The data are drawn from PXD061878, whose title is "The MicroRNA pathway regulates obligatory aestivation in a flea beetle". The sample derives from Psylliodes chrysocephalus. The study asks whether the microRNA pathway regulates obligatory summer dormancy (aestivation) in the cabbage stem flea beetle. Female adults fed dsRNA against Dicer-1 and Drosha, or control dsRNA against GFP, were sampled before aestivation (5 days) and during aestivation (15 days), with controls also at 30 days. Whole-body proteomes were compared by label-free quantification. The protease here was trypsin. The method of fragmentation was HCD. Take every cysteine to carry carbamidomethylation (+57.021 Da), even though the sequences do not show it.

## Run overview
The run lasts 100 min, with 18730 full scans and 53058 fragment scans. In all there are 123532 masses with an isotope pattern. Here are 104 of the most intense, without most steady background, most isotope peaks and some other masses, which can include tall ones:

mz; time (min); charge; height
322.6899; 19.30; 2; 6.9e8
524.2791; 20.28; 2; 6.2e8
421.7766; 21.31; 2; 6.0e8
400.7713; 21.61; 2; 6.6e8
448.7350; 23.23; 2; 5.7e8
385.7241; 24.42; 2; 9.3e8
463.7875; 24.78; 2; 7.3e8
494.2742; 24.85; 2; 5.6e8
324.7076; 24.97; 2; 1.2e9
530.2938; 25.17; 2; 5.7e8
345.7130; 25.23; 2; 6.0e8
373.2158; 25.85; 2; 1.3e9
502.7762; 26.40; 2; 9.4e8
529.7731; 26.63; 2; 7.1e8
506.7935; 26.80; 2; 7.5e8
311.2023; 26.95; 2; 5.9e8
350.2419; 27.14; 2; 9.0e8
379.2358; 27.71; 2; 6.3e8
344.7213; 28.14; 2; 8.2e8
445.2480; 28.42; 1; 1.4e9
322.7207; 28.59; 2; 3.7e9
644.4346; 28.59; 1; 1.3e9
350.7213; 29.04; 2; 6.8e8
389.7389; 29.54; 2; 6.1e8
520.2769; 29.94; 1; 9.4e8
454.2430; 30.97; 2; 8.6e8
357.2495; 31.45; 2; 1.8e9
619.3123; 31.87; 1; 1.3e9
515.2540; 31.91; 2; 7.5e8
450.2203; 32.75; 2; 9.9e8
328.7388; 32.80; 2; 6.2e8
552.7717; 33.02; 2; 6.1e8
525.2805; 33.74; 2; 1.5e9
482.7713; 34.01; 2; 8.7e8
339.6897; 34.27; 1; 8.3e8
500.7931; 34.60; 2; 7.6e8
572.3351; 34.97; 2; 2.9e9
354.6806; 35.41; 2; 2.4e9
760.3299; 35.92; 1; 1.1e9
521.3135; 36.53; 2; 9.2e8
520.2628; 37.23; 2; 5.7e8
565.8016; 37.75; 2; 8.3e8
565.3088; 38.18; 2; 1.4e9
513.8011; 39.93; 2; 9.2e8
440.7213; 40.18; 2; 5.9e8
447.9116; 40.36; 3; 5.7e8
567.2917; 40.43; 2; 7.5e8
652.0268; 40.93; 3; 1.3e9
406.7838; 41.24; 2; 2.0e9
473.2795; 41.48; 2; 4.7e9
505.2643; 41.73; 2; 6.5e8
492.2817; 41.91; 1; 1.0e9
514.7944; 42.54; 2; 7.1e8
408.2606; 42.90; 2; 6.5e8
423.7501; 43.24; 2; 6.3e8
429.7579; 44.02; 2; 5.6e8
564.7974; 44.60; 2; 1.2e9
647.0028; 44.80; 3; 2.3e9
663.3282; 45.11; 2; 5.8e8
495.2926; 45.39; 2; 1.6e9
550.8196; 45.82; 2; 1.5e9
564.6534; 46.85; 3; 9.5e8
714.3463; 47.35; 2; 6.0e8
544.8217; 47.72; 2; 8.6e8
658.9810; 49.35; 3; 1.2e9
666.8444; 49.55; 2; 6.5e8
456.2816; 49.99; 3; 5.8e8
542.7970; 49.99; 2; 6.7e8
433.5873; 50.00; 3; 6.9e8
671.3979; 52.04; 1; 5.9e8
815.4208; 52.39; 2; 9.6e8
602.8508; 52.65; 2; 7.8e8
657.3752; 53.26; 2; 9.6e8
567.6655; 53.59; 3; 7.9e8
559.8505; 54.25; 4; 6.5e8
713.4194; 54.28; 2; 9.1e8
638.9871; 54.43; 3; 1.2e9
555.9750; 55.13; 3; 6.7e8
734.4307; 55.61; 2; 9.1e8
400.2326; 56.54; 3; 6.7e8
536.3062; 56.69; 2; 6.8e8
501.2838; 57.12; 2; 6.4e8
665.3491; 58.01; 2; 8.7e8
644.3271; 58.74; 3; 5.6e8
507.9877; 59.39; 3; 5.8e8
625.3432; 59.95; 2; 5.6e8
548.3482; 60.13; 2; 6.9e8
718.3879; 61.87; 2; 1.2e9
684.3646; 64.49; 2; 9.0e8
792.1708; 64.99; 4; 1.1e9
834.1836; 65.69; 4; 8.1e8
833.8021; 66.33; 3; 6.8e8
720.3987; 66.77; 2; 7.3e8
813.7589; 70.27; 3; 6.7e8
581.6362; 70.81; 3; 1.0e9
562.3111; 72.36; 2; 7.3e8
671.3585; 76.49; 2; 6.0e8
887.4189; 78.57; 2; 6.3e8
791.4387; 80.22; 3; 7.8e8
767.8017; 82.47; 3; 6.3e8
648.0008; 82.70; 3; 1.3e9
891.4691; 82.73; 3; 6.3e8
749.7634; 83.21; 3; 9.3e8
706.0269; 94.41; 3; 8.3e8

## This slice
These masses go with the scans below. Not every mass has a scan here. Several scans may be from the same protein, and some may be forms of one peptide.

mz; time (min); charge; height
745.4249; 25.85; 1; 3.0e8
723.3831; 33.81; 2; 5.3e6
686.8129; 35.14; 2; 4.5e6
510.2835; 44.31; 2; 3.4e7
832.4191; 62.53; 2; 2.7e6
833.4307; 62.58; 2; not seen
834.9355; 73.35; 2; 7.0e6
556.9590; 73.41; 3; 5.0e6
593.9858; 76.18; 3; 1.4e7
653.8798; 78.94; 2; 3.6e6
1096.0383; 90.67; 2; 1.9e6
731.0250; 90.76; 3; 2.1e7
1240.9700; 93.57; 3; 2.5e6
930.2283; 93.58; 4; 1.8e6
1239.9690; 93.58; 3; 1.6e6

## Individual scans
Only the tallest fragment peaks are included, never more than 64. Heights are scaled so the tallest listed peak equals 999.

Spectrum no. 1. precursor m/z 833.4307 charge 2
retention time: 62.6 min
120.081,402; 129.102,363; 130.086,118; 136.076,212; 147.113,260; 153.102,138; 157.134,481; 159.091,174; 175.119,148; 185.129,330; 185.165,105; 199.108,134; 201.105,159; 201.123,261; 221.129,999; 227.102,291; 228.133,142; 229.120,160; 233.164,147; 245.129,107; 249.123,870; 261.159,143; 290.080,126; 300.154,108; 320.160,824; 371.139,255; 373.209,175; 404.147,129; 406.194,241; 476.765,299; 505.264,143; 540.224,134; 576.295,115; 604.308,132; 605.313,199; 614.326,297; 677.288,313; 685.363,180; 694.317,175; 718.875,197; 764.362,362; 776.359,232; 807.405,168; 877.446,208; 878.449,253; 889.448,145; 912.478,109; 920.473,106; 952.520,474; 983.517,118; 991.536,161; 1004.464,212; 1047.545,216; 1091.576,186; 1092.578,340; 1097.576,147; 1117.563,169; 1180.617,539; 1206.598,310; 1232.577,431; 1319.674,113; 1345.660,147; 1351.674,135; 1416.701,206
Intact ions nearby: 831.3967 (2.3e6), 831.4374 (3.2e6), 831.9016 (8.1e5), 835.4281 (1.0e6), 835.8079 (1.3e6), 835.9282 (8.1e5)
Assignments: 147.113 -> y1 +K; 406.194 -> y4 +GSD; 505.264 -> y5 +V; 576.295 -> y6 +A; 764.362 -> y8 +GM; 877.446 -> y9 +I; 1091.576 -> y11 +TL; 185.129 -> b2 +AI; 129.102 -> y1-H2O; 130.086 -> y1-NH3; 157.134 -> a2; 878.449 -> y9 isotope; 1092.578 -> y11 isotope
First choice: AIECVTLIGMAVGSDK picked at isotope +2 99%
Source protein: Uncharacterized protein (PSYICH_LOCUS3710, A0A9P0CPN2)

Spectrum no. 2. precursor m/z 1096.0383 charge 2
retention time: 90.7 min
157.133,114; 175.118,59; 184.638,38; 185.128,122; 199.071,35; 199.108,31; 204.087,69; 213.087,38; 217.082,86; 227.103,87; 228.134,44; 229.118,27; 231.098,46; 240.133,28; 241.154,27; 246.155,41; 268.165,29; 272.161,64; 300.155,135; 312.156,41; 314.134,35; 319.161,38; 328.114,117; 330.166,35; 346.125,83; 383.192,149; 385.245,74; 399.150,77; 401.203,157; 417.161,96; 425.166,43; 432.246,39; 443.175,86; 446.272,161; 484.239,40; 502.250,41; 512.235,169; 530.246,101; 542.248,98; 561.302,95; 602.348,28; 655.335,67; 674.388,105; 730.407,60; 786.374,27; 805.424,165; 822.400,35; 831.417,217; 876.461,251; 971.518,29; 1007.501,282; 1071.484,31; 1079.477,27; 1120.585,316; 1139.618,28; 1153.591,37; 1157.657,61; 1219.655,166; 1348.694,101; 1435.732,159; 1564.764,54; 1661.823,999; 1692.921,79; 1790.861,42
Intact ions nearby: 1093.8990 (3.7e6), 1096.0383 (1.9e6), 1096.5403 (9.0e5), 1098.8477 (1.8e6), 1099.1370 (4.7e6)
Assignments: 175.118 -> y1 +R; 246.155 -> y2 +A; 446.272 -> y4 +SL; 561.302 -> y5 +D; 674.388 -> y6 +L; 805.424 -> y7 +M; 876.461 -> y8 +A; 1007.501 -> y9 +M; 1120.585 -> y10 +L; 1219.655 -> y11 +V; 1348.694 -> y12 +E; 1435.732 -> y13 +S; 1564.764 -> y14 +E; 1661.823 -> y15 +P; 831.417 -> y15++; 1790.861 -> y16 +E; 185.128 -> b2 +AI; 300.155 -> b3 +D; 401.203 -> b4 +T; 530.246 -> b5 +E; 1071.484 -> b10; 383.192 -> b4-H2O; 512.235 -> b5-H2O; 157.133 -> a2; 272.161 -> a3; 502.250 -> a5; 199.071 -> internal DT-H2O; 199.108 -> internal EP-CO; 213.087 -> internal TE-H2O; 217.082 -> internal DT; 227.103 -> internal EP; 229.118 -> internal ID; 231.098 -> internal TE; 312.156 -> internal IDT-H2O; 314.134 -> internal PES; 328.114 -> internal DTE-H2O; 330.166 -> internal IDT; 346.125 -> internal DTE; 443.175 -> internal DTEP; 542.248 -> internal PESEV
First choice: AIDTEPESEVLMAMLDSLAR 99%
Source protein: Uncharacterized protein (PSYICH_LOCUS3710, A0A9P0CPN2)

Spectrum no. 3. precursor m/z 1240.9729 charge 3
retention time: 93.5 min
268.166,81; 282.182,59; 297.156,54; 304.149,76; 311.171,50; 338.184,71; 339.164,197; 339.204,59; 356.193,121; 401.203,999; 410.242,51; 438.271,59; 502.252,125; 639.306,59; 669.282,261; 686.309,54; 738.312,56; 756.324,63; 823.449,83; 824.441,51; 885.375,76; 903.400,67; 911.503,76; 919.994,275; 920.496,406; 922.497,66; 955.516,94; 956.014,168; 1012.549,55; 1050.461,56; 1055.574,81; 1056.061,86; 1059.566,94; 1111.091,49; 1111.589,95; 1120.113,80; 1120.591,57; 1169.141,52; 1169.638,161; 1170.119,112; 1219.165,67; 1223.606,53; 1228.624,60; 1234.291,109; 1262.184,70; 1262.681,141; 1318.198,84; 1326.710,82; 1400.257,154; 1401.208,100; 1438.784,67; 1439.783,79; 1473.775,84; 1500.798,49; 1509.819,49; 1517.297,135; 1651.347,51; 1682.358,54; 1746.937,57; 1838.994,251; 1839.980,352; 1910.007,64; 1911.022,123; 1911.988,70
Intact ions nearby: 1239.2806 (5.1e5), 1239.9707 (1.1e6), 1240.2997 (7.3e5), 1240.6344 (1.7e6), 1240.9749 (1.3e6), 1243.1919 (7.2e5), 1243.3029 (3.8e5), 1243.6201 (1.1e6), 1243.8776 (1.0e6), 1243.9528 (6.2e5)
Assignments: 304.149 -> y3 +PTS; 401.203 -> y4 +P; 502.252 -> y5 +T; 639.306 -> y6 +H; 823.449 -> y8 +AL; 922.497 -> y9 +V; 1059.566 -> y10 +H; 1500.798 -> y14; 1839.980 -> y17 +PEL; 920.496 -> y17++; 1911.022 -> y18 +A; 956.014 -> y18++; 1012.549 -> y19++ +L; 1056.061 -> y20++ +S; 1120.113 -> y21++ +Q; 1169.638 -> y22++ +V; 1219.165 -> y23++ +V; 1262.681 -> y24++ +S; 1326.710 -> y25++ +Q; 1400.257 -> y26++ +F; 1473.775 -> y27++ +F; 1517.297 -> y28++ +S; 1682.358 -> y31++ +SNE; 356.193 -> b3 +QVQ; 686.309 -> b6 +SNE; 1111.091 -> y21-H2O++; 1111.589 -> y21-NH3++; 1318.198 -> y25-NH3++; 338.184 -> b3-H2O; 339.164 -> b3-NH3; 669.282 -> b6-NH3; 756.324 -> b7-NH3; 903.400 -> b8-NH3; 1050.461 -> b9-NH3; 1651.347 -> b30-NH3++; 1234.291 -> prec-H2O+++; 282.182 -> internal LAP
First choice: QVQSNESFFQSVVQSLAPELQ[Deamidated]QALHVALHTPPTS picked at isotope +2 45%; QVQSNESFFQSVVQSLAPELQQ[Deamidated]ALHVALHTPPTS picked at isotope +2 40%
Source protein: Uncharacterized protein (PSYICH_LOCUS3710, A0A9P0CPN2)

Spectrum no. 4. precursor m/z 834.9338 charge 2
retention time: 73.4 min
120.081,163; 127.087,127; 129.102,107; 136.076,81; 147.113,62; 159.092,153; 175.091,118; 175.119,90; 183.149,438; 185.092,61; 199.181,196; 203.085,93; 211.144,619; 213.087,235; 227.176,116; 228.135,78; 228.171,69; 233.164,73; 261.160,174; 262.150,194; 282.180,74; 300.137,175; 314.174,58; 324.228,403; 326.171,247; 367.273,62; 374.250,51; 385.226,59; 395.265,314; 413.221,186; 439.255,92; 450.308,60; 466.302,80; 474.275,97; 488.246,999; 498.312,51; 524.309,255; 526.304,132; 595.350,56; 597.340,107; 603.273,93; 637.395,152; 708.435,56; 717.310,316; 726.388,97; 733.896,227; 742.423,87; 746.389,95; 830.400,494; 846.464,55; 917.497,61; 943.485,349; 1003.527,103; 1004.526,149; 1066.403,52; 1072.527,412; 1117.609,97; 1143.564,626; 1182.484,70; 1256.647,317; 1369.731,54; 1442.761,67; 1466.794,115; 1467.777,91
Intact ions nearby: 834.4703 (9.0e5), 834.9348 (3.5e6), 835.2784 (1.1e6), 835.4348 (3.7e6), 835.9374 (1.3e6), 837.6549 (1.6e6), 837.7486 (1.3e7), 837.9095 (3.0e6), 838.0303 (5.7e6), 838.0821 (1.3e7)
Assignments: 175.119 -> y1 +R; 262.150 -> y2 +S; 488.246 -> y4 +PE; 603.273 -> y5 +D; 717.310 -> y6 +N; 830.400 -> y7 +I; 943.485 -> y8 +I; 1072.527 -> y9 +E; 1143.564 -> y10 +A; 1256.647 -> y11 +L; 1369.731 -> y12 +L; 1466.794 -> y13 +P; 733.896 -> y13++; 203.085 -> b2 +AM; 300.137 -> b3 +P; 413.221 -> b4 +L; 526.304 -> b5 +L; 597.340 -> b6 +A; 726.388 -> b7 +E; 175.091 -> a2; 385.226 -> a4; 498.312 -> a5; 183.149 -> internal PL-CO; 185.092 -> internal DP-CO; 211.144 -> internal PL; 213.087 -> internal DP; 228.135 -> internal IN; 314.174 -> internal LAE; 395.265 -> internal PLLA; 524.309 -> internal PLLAE; 637.395 -> internal PLLAEI
First choice: AMPLLAEIINDPESR 99%
Source protein: Uncharacterized protein (PSYICH_LOCUS3710, A0A9P0CPN2)
Probably co-isolated: ILPDILSAVGNTPMVK/2 at m/z 834.47, with 147.113 -> y1; 227.176 -> b2; 324.228 -> b3; 439.255 -> b4; 474.275 -> y4; 746.389 -> y7; 1003.527 -> y10

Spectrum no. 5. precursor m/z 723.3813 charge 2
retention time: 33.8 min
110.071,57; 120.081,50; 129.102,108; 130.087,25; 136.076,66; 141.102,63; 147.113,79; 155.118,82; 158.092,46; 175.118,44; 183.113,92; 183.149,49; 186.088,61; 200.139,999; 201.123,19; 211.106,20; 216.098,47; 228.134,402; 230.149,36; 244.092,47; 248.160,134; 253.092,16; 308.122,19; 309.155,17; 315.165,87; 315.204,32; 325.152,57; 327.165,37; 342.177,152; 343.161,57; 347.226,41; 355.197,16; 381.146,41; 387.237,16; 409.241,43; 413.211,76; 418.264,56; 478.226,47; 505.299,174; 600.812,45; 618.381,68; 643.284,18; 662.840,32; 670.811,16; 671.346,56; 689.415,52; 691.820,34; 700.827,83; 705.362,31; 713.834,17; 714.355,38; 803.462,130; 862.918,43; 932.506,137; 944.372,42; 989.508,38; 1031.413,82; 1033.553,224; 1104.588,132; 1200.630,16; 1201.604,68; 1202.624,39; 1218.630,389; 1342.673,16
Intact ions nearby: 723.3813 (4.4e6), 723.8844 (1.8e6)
Assignments: 147.113 -> y1 +K; 248.160 -> y2 +T; 347.226 -> y3 +V; 418.264 -> y4 +A; 505.299 -> y5 +S; 618.381 -> y6 +I; 689.415 -> y7 +A; 803.462 -> y8 +N; 932.506 -> y9 +E; 1033.553 -> y10 +T; 1104.588 -> y11 +A; 1218.630 -> y12 +N; 228.134 -> b2 +NI; 342.177 -> b3 +N; 413.211 -> b4 +A; 129.102 -> y1-H2O; 130.087 -> y1-NH3; 230.149 -> y2-H2O; 1200.630 -> y12-H2O; 1201.604 -> y12-NH3; 600.812 -> y12-H2O++; 211.106 -> b2-NH3; 325.152 -> b3-NH3; 200.139 -> a2; 158.092 -> internal NA-CO; 183.113 -> internal IS-H2O; 186.088 -> internal NA; 201.123 -> internal IS; 216.098 -> internal EN-CO; 244.092 -> internal EN
First choice: NINATENAISAVTK 99%
Source protein: Uncharacterized protein (PSYICH_LOCUS3710, A0A9P0CPN2)

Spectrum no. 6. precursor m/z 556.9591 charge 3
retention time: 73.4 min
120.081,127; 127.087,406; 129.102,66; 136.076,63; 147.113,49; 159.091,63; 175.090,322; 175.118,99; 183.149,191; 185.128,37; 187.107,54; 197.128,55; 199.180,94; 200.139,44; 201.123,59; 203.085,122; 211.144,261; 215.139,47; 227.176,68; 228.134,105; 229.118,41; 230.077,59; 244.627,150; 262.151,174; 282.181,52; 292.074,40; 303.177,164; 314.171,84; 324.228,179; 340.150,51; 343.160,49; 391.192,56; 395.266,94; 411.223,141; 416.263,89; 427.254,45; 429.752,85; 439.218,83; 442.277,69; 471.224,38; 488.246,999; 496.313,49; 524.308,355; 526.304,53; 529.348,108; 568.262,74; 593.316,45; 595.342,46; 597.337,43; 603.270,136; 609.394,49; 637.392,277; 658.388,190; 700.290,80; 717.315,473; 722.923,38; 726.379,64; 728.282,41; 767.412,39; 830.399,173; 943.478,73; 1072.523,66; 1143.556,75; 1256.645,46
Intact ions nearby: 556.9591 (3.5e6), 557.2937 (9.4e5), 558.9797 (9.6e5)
The same neutral mass as scan 4, in a different charge state and at about the same time. Shared peaks include scan 4's y4, y5, y6, y7, y8, y9, y10 and y11.
Assignments: 175.118 -> y1 +R; 262.151 -> y2 +S; 391.192 -> y3 +E; 488.246 -> y4 +P; 244.627 -> y4++; 603.270 -> y5 +D; 717.315 -> y6 +N; 830.399 -> y7 +I; 943.478 -> y8 +I; 1072.523 -> y9 +E; 1143.556 -> y10 +A; 1256.645 -> y11 +L; 203.085 -> b2 +AM; 526.304 -> b5 +PLL; 597.337 -> b6 +A; 726.379 -> b7 +E; 471.224 -> y4-NH3; 700.290 -> y6-NH3; 175.090 -> a2; 183.149 -> internal PL-CO; 185.128 -> internal LA; 199.180 -> internal LL-CO; 200.139 -> internal IN-CO; 211.144 -> internal PL; 227.176 -> internal LL; 228.134 -> internal IN; 230.077 -> internal ND; 314.171 -> internal LAE; 324.228 -> internal PLL; 343.160 -> internal IND; 395.266 -> internal PLLA; 427.254 -> internal LLAE; 524.308 -> internal PLLAE; 637.392 -> internal PLLAEI
First choice: AMPLLAEIINDPESR 99%
Source protein: Uncharacterized protein (PSYICH_LOCUS3710, A0A9P0CPN2)

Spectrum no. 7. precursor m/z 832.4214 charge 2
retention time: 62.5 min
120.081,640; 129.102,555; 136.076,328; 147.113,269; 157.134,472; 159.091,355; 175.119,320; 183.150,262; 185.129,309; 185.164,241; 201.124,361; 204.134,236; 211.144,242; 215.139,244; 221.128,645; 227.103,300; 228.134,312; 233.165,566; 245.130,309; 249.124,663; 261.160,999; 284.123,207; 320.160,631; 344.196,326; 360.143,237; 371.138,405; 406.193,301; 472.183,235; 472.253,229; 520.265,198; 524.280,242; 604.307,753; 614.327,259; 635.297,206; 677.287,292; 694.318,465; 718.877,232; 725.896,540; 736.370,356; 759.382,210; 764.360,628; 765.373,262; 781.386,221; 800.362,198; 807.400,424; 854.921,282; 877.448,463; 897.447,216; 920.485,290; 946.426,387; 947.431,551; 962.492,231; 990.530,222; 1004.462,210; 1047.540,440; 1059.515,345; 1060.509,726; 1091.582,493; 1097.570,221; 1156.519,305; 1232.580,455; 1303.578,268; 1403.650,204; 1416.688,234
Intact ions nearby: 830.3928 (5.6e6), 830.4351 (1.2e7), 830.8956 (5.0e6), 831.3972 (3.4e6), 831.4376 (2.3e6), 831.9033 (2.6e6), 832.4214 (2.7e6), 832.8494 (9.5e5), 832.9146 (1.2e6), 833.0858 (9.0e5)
Assignments: 147.113 -> y1 +K; 406.193 -> y4 +GSD; 764.360 -> y8; 877.448 -> y9 +I; 990.530 -> y10 +L; 1091.582 -> y11 +T; 185.129 -> b2 +AI; 129.102 -> y1-H2O; 157.134 -> a2
First choice: AIECVTLIGMAVGSDK 90%
Source protein: Uncharacterized protein (PSYICH_LOCUS3710, A0A9P0CPN2)

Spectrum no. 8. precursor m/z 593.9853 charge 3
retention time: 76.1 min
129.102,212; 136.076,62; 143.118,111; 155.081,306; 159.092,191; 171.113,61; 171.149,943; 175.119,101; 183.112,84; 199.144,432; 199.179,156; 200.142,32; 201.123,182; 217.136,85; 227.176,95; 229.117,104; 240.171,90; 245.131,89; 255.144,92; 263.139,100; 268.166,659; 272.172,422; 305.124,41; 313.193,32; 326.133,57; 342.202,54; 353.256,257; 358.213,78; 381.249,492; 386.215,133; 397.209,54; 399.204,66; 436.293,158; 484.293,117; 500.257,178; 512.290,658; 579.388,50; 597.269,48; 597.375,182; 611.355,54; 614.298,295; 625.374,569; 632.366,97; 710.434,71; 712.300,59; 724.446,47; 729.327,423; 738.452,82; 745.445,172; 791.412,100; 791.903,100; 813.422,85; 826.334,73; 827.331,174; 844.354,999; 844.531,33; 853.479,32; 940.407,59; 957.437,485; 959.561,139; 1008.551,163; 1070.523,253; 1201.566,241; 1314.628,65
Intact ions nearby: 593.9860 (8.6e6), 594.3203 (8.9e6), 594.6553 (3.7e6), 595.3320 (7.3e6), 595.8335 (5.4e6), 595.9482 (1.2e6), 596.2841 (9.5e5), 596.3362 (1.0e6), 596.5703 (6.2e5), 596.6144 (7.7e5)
Assignments: 175.119 -> y1 +R; 272.172 -> y2 +P; 386.215 -> y3 +N; 500.257 -> y4 +N; 614.298 -> y5 +N; 729.327 -> y6 +D; 844.354 -> y7 +D; 957.437 -> y8 +L; 1070.523 -> y9 +L; 1201.566 -> y10 +M; 791.412 -> y14++; 199.144 -> b2 +VV; 579.388 -> b6; 710.434 -> b7 +M; 255.144 -> y2-NH3; 597.269 -> y5-NH3; 712.300 -> y6-NH3; 827.331 -> y7-NH3; 940.407 -> y8-NH3; 171.149 -> a2; 143.118 -> internal GL-CO; 155.081 -> internal PG; 171.113 -> internal GL; 199.179 -> internal LL-CO; 201.123 -> internal LD-CO; 217.136 -> internal LM-CO; 227.176 -> internal LL; 229.117 -> internal LD; 245.131 -> internal LM; 268.166 -> internal PGL; 342.202 -> internal LLD; 358.213 -> internal LLM; 381.249 -> internal PGLL; 512.290 -> internal PGLLM; 625.374 -> internal PGLLML
First choice: VVPGLLMLLDDNNNPR 99%
Source protein: Uncharacterized protein (PSYICH_LOCUS3710, A0A9P0CPN2)

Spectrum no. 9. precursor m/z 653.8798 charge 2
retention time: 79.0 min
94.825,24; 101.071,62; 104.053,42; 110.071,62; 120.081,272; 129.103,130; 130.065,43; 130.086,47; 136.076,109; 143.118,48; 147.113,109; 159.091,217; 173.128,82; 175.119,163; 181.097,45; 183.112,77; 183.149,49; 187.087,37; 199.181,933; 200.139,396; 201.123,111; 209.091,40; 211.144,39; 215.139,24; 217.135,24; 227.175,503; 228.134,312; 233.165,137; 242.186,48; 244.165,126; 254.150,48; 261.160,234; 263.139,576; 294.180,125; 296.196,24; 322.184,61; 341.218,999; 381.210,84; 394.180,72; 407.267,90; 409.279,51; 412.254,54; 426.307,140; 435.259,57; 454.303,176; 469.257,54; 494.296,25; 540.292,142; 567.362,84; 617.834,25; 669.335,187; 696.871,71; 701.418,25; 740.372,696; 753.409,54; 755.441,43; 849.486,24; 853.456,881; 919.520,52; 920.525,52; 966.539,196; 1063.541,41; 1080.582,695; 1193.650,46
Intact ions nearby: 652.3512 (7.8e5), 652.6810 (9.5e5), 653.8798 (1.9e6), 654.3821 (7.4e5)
Assignments: 175.119 -> y1 +R; 322.184 -> y2 +F; 469.257 -> y3 +F; 540.292 -> y4 +A; 669.335 -> y5 +E; 740.372 -> y6 +A; 853.456 -> y7 +I; 966.539 -> y8 +I; 1080.582 -> y9 +N; 227.175 -> b2 +II; 341.218 -> b3 +N; 454.303 -> b4 +I; 199.181 -> a2; 426.307 -> a4; 200.139 -> internal IN-CO; 228.134 -> internal IN; 412.254 -> internal NIIA; 120.081 -> immonium F
First choice: IINIIAEAFFR 99%
Source protein: Uncharacterized protein (PSYICH_LOCUS3710, A0A9P0CPN2)

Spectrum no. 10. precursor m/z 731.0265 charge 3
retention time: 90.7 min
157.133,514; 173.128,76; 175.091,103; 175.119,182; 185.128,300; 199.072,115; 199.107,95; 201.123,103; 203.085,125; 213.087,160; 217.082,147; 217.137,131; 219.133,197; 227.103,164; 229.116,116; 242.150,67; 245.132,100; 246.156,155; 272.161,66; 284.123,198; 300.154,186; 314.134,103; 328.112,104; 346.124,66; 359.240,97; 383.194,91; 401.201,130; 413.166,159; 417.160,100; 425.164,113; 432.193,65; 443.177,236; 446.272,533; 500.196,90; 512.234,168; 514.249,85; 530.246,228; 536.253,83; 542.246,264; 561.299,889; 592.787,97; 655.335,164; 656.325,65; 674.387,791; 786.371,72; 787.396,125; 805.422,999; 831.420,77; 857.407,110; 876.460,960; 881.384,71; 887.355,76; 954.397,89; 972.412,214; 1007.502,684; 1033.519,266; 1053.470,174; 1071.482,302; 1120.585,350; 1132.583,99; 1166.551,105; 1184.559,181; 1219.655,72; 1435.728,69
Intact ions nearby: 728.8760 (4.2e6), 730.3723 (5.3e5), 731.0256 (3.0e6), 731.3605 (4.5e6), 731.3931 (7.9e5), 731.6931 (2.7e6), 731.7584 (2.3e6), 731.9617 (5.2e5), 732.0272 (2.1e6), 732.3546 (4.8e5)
Same neutral mass as scan 2, at another charge and at about the same time. Shared peaks include scan 2's y6, y7, y8, y9, y10, y11, y13 and y15++.
Assignments: 175.119 -> y1 +R; 246.156 -> y2 +A; 359.240 -> y3 +L; 446.272 -> y4 +S; 561.299 -> y5 +D; 674.387 -> y6 +L; 805.422 -> y7 +M; 876.460 -> y8 +A; 1007.502 -> y9 +M; 1120.585 -> y10 +L; 1219.655 -> y11 +V; 1435.728 -> y13 +SE; 831.420 -> y15++ +PE; 185.128 -> b2 +AI; 300.154 -> b3 +D; 401.201 -> b4 +T; 530.246 -> b5 +E; 972.412 -> b9; 1071.482 -> b10 +V; 1184.559 -> b11 +L; 383.194 -> b4-H2O; 512.234 -> b5-H2O; 954.397 -> b9-H2O; 1053.470 -> b10-H2O; 1166.551 -> b11-H2O; 157.133 -> a2; 272.161 -> a3; 173.128 -> internal SL-CO; 175.091 -> internal MA-CO; 199.072 -> internal DT-H2O; 199.107 -> internal EP-CO; 201.123 -> internal SL; 203.085 -> internal MA; 217.082 -> internal DT; 217.137 -> internal LM-CO; 227.103 -> internal EP; 229.116 -> internal ID; 245.132 -> internal LM; 314.134 -> internal PES; 328.112 -> internal DTE-H2O; 346.124 -> internal DTE; 443.177 -> internal DTEP; 542.246 -> internal PESEV
First choice: AIDTEPESEVLMAMLDSLAR 99%
Source protein: Uncharacterized protein (PSYICH_LOCUS3710, A0A9P0CPN2)

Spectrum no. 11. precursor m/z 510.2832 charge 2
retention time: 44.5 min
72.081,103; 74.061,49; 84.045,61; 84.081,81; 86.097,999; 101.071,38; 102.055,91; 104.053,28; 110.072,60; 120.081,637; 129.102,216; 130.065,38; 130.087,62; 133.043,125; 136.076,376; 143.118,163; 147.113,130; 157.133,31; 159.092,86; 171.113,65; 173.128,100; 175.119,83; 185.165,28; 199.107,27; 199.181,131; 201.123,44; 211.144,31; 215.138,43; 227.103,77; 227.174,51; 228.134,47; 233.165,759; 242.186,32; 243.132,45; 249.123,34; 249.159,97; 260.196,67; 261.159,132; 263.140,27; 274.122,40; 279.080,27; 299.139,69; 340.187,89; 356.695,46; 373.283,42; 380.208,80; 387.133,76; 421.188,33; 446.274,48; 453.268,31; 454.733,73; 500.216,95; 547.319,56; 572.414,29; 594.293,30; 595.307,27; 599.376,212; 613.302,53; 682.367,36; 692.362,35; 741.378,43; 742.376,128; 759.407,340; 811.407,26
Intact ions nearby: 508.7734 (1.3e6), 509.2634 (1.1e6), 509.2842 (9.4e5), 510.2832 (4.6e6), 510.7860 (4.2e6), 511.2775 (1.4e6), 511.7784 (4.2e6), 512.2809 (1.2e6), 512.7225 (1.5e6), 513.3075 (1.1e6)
Assignments: 147.113 -> y1 +K; 260.196 -> y2 +L; 373.283 -> y3 +L; 599.376 -> y5 +PE; 759.407 -> y6 +C; 380.208 -> y6++; 261.159 -> b2 +FI; 421.188 -> b3 +C; 129.102 -> y1-H2O; 130.087 -> y1-NH3; 242.186 -> y2-H2O; 742.376 -> y6-NH3; 233.165 -> a2; 199.107 -> internal PE-CO; 199.181 -> internal LL-CO; 215.138 -> internal EL-CO; 227.103 -> internal PE; 227.174 -> internal LL; 243.132 -> internal EL; 274.122 -> internal IC; 340.187 -> internal PEL; 387.133 -> internal CPE; 453.268 -> internal PELL; 500.216 -> internal ICPE; 84.045 -> immonium E-H2O; 84.081 -> immonium K-NH3; 86.097 -> immonium L/I; 102.055 -> immonium E; 120.081 -> immonium F; 133.043 -> immonium C(cam)
First choice: FICPELLK 98%
Source protein: Uncharacterized protein (PSYICH_LOCUS3710, A0A9P0CPN2)

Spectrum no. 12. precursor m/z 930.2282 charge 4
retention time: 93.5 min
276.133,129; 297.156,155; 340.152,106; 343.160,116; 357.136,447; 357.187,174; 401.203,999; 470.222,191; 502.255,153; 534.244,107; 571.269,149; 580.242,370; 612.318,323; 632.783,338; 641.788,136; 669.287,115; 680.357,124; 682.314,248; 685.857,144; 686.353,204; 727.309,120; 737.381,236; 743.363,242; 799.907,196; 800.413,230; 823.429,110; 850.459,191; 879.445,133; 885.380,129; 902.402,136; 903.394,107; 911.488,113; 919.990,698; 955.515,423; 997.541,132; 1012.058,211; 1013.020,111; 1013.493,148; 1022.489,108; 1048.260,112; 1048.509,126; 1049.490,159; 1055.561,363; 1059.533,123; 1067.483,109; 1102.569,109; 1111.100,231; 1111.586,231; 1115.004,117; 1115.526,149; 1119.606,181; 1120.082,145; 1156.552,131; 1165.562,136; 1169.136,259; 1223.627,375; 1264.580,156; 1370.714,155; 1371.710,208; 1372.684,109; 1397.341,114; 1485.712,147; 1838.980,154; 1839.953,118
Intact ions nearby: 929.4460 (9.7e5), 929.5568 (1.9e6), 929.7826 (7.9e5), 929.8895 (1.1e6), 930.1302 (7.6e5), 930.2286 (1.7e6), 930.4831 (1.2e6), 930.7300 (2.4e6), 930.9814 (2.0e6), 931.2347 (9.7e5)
Assignments: 401.203 -> y4; 502.255 -> y5 +T; 823.429 -> y8 +ALH; 1838.980 -> y17; 919.990 -> y17++; 955.515 -> y18++ +A; 1012.058 -> y19++ +L; 1055.561 -> y20++ +S; 1119.606 -> y21++ +Q; 1169.136 -> y22++ +V; 1067.483 -> b9; 911.488 -> y17-NH3++; 1111.100 -> y21-NH3++; 669.287 -> b6-NH3; 902.402 -> b8-H2O; 903.394 -> b8-NH3; 1049.490 -> b9-H2O; 1264.580 -> b11-H2O
First choice: QVQSNESFFQSVVQSLAPELQQALHVALHTPPTS 90%
Source protein: Uncharacterized protein (PSYICH_LOCUS3710, A0A9P0CPN2)

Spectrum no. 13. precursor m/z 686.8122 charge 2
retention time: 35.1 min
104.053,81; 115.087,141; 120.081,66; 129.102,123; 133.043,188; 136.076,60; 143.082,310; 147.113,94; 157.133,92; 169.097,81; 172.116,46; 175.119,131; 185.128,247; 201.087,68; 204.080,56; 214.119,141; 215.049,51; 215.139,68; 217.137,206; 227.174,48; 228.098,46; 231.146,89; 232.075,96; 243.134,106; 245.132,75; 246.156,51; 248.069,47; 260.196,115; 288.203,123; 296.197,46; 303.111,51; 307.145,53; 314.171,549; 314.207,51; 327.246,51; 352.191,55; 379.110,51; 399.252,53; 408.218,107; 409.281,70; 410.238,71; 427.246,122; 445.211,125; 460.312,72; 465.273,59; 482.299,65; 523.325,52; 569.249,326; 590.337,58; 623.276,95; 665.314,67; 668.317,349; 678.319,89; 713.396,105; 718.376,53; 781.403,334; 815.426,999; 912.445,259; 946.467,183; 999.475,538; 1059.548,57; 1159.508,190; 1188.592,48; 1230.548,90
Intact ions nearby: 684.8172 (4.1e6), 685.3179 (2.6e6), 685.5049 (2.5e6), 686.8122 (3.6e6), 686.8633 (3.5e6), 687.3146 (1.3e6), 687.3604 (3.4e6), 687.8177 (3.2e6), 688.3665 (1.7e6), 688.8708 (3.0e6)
Assignments: 175.119 -> y1 +R; 246.156 -> y2 +A; 569.249 -> y4 +CY; 668.317 -> y5 +V; 781.403 -> y6 +L; 912.445 -> y7 +M; 999.475 -> y8 +S; 1159.508 -> y9 +C; 1230.548 -> y10 +A; 143.082 -> b2 +AA; 214.119 -> b3 +A; 115.087 -> a2; 303.111 -> internal AAC; 379.110 -> internal CSM; 104.053 -> immonium M; 133.043 -> immonium C(cam); 136.076 -> immonium Y
First choice: AAACSMLVCYAR 99%
Source protein: Uncharacterized protein (PSYICH_LOCUS3710, A0A9P0CPN2)
Probably co-isolated: IAELMPGASGAEVK/2 at m/z 686.86, with 147.113 -> y1; 185.128 -> b2; 314.171 -> b3; 718.376 -> y8; 815.426 -> y9; 946.467 -> y10; 1059.548 -> y11; 1188.592 -> y12

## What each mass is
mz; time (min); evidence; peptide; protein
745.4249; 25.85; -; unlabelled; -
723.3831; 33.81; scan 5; NINATENAISAVTK; Uncharacterized protein (A0A9P0CPN2)
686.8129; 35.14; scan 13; AAACSMLVCYAR; Uncharacterized protein (A0A9P0CPN2)
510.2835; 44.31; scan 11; FICPELLK; Uncharacterized protein (A0A9P0CPN2)
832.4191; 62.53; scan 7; AIECVTLIGMAVGSDK; Uncharacterized protein (A0A9P0CPN2)
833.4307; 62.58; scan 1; AIECVTLIGMAVGSDK picked at isotope +2; Uncharacterized protein (A0A9P0CPN2)
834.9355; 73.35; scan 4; AMPLLAEIINDPESR; Uncharacterized protein (A0A9P0CPN2)
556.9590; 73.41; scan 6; AMPLLAEIINDPESR; Uncharacterized protein (A0A9P0CPN2)
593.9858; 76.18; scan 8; VVPGLLMLLDDNNNPR; Uncharacterized protein (A0A9P0CPN2)
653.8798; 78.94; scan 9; IINIIAEAFFR; Uncharacterized protein (A0A9P0CPN2)
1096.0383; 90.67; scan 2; AIDTEPESEVLMAMLDSLAR; Uncharacterized protein (A0A9P0CPN2)
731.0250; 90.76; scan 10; AIDTEPESEVLMAMLDSLAR; Uncharacterized protein (A0A9P0CPN2)
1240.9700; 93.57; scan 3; QVQSNESFFQSVVQSLAPELQ[Deamidated]QALHVALHTPPTS picked at isotope +2 (uncertain); Uncharacterized protein (A0A9P0CPN2)
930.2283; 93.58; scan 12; QVQSNESFFQSVVQSLAPELQQALHVALHTPPTS; Uncharacterized protein (A0A9P0CPN2)
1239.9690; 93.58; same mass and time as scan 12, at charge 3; QVQSNESFFQSVVQSLAPELQQALHVALHTPPTS; Uncharacterized protein (A0A9P0CPN2)

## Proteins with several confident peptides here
- Scans 1, 2, 3, 4, 5, 6, 7, 8, 9, 10, 11, 12 and 13: 9 peptides of Uncharacterized protein (PSYICH_LOCUS3710, A0A9P0CPN2). These scans cover residues 421-436, 536-551, 658-669, 727-754, 926-940, 944-957, 1017-1027 and 1046-1079 of its 1079 residues.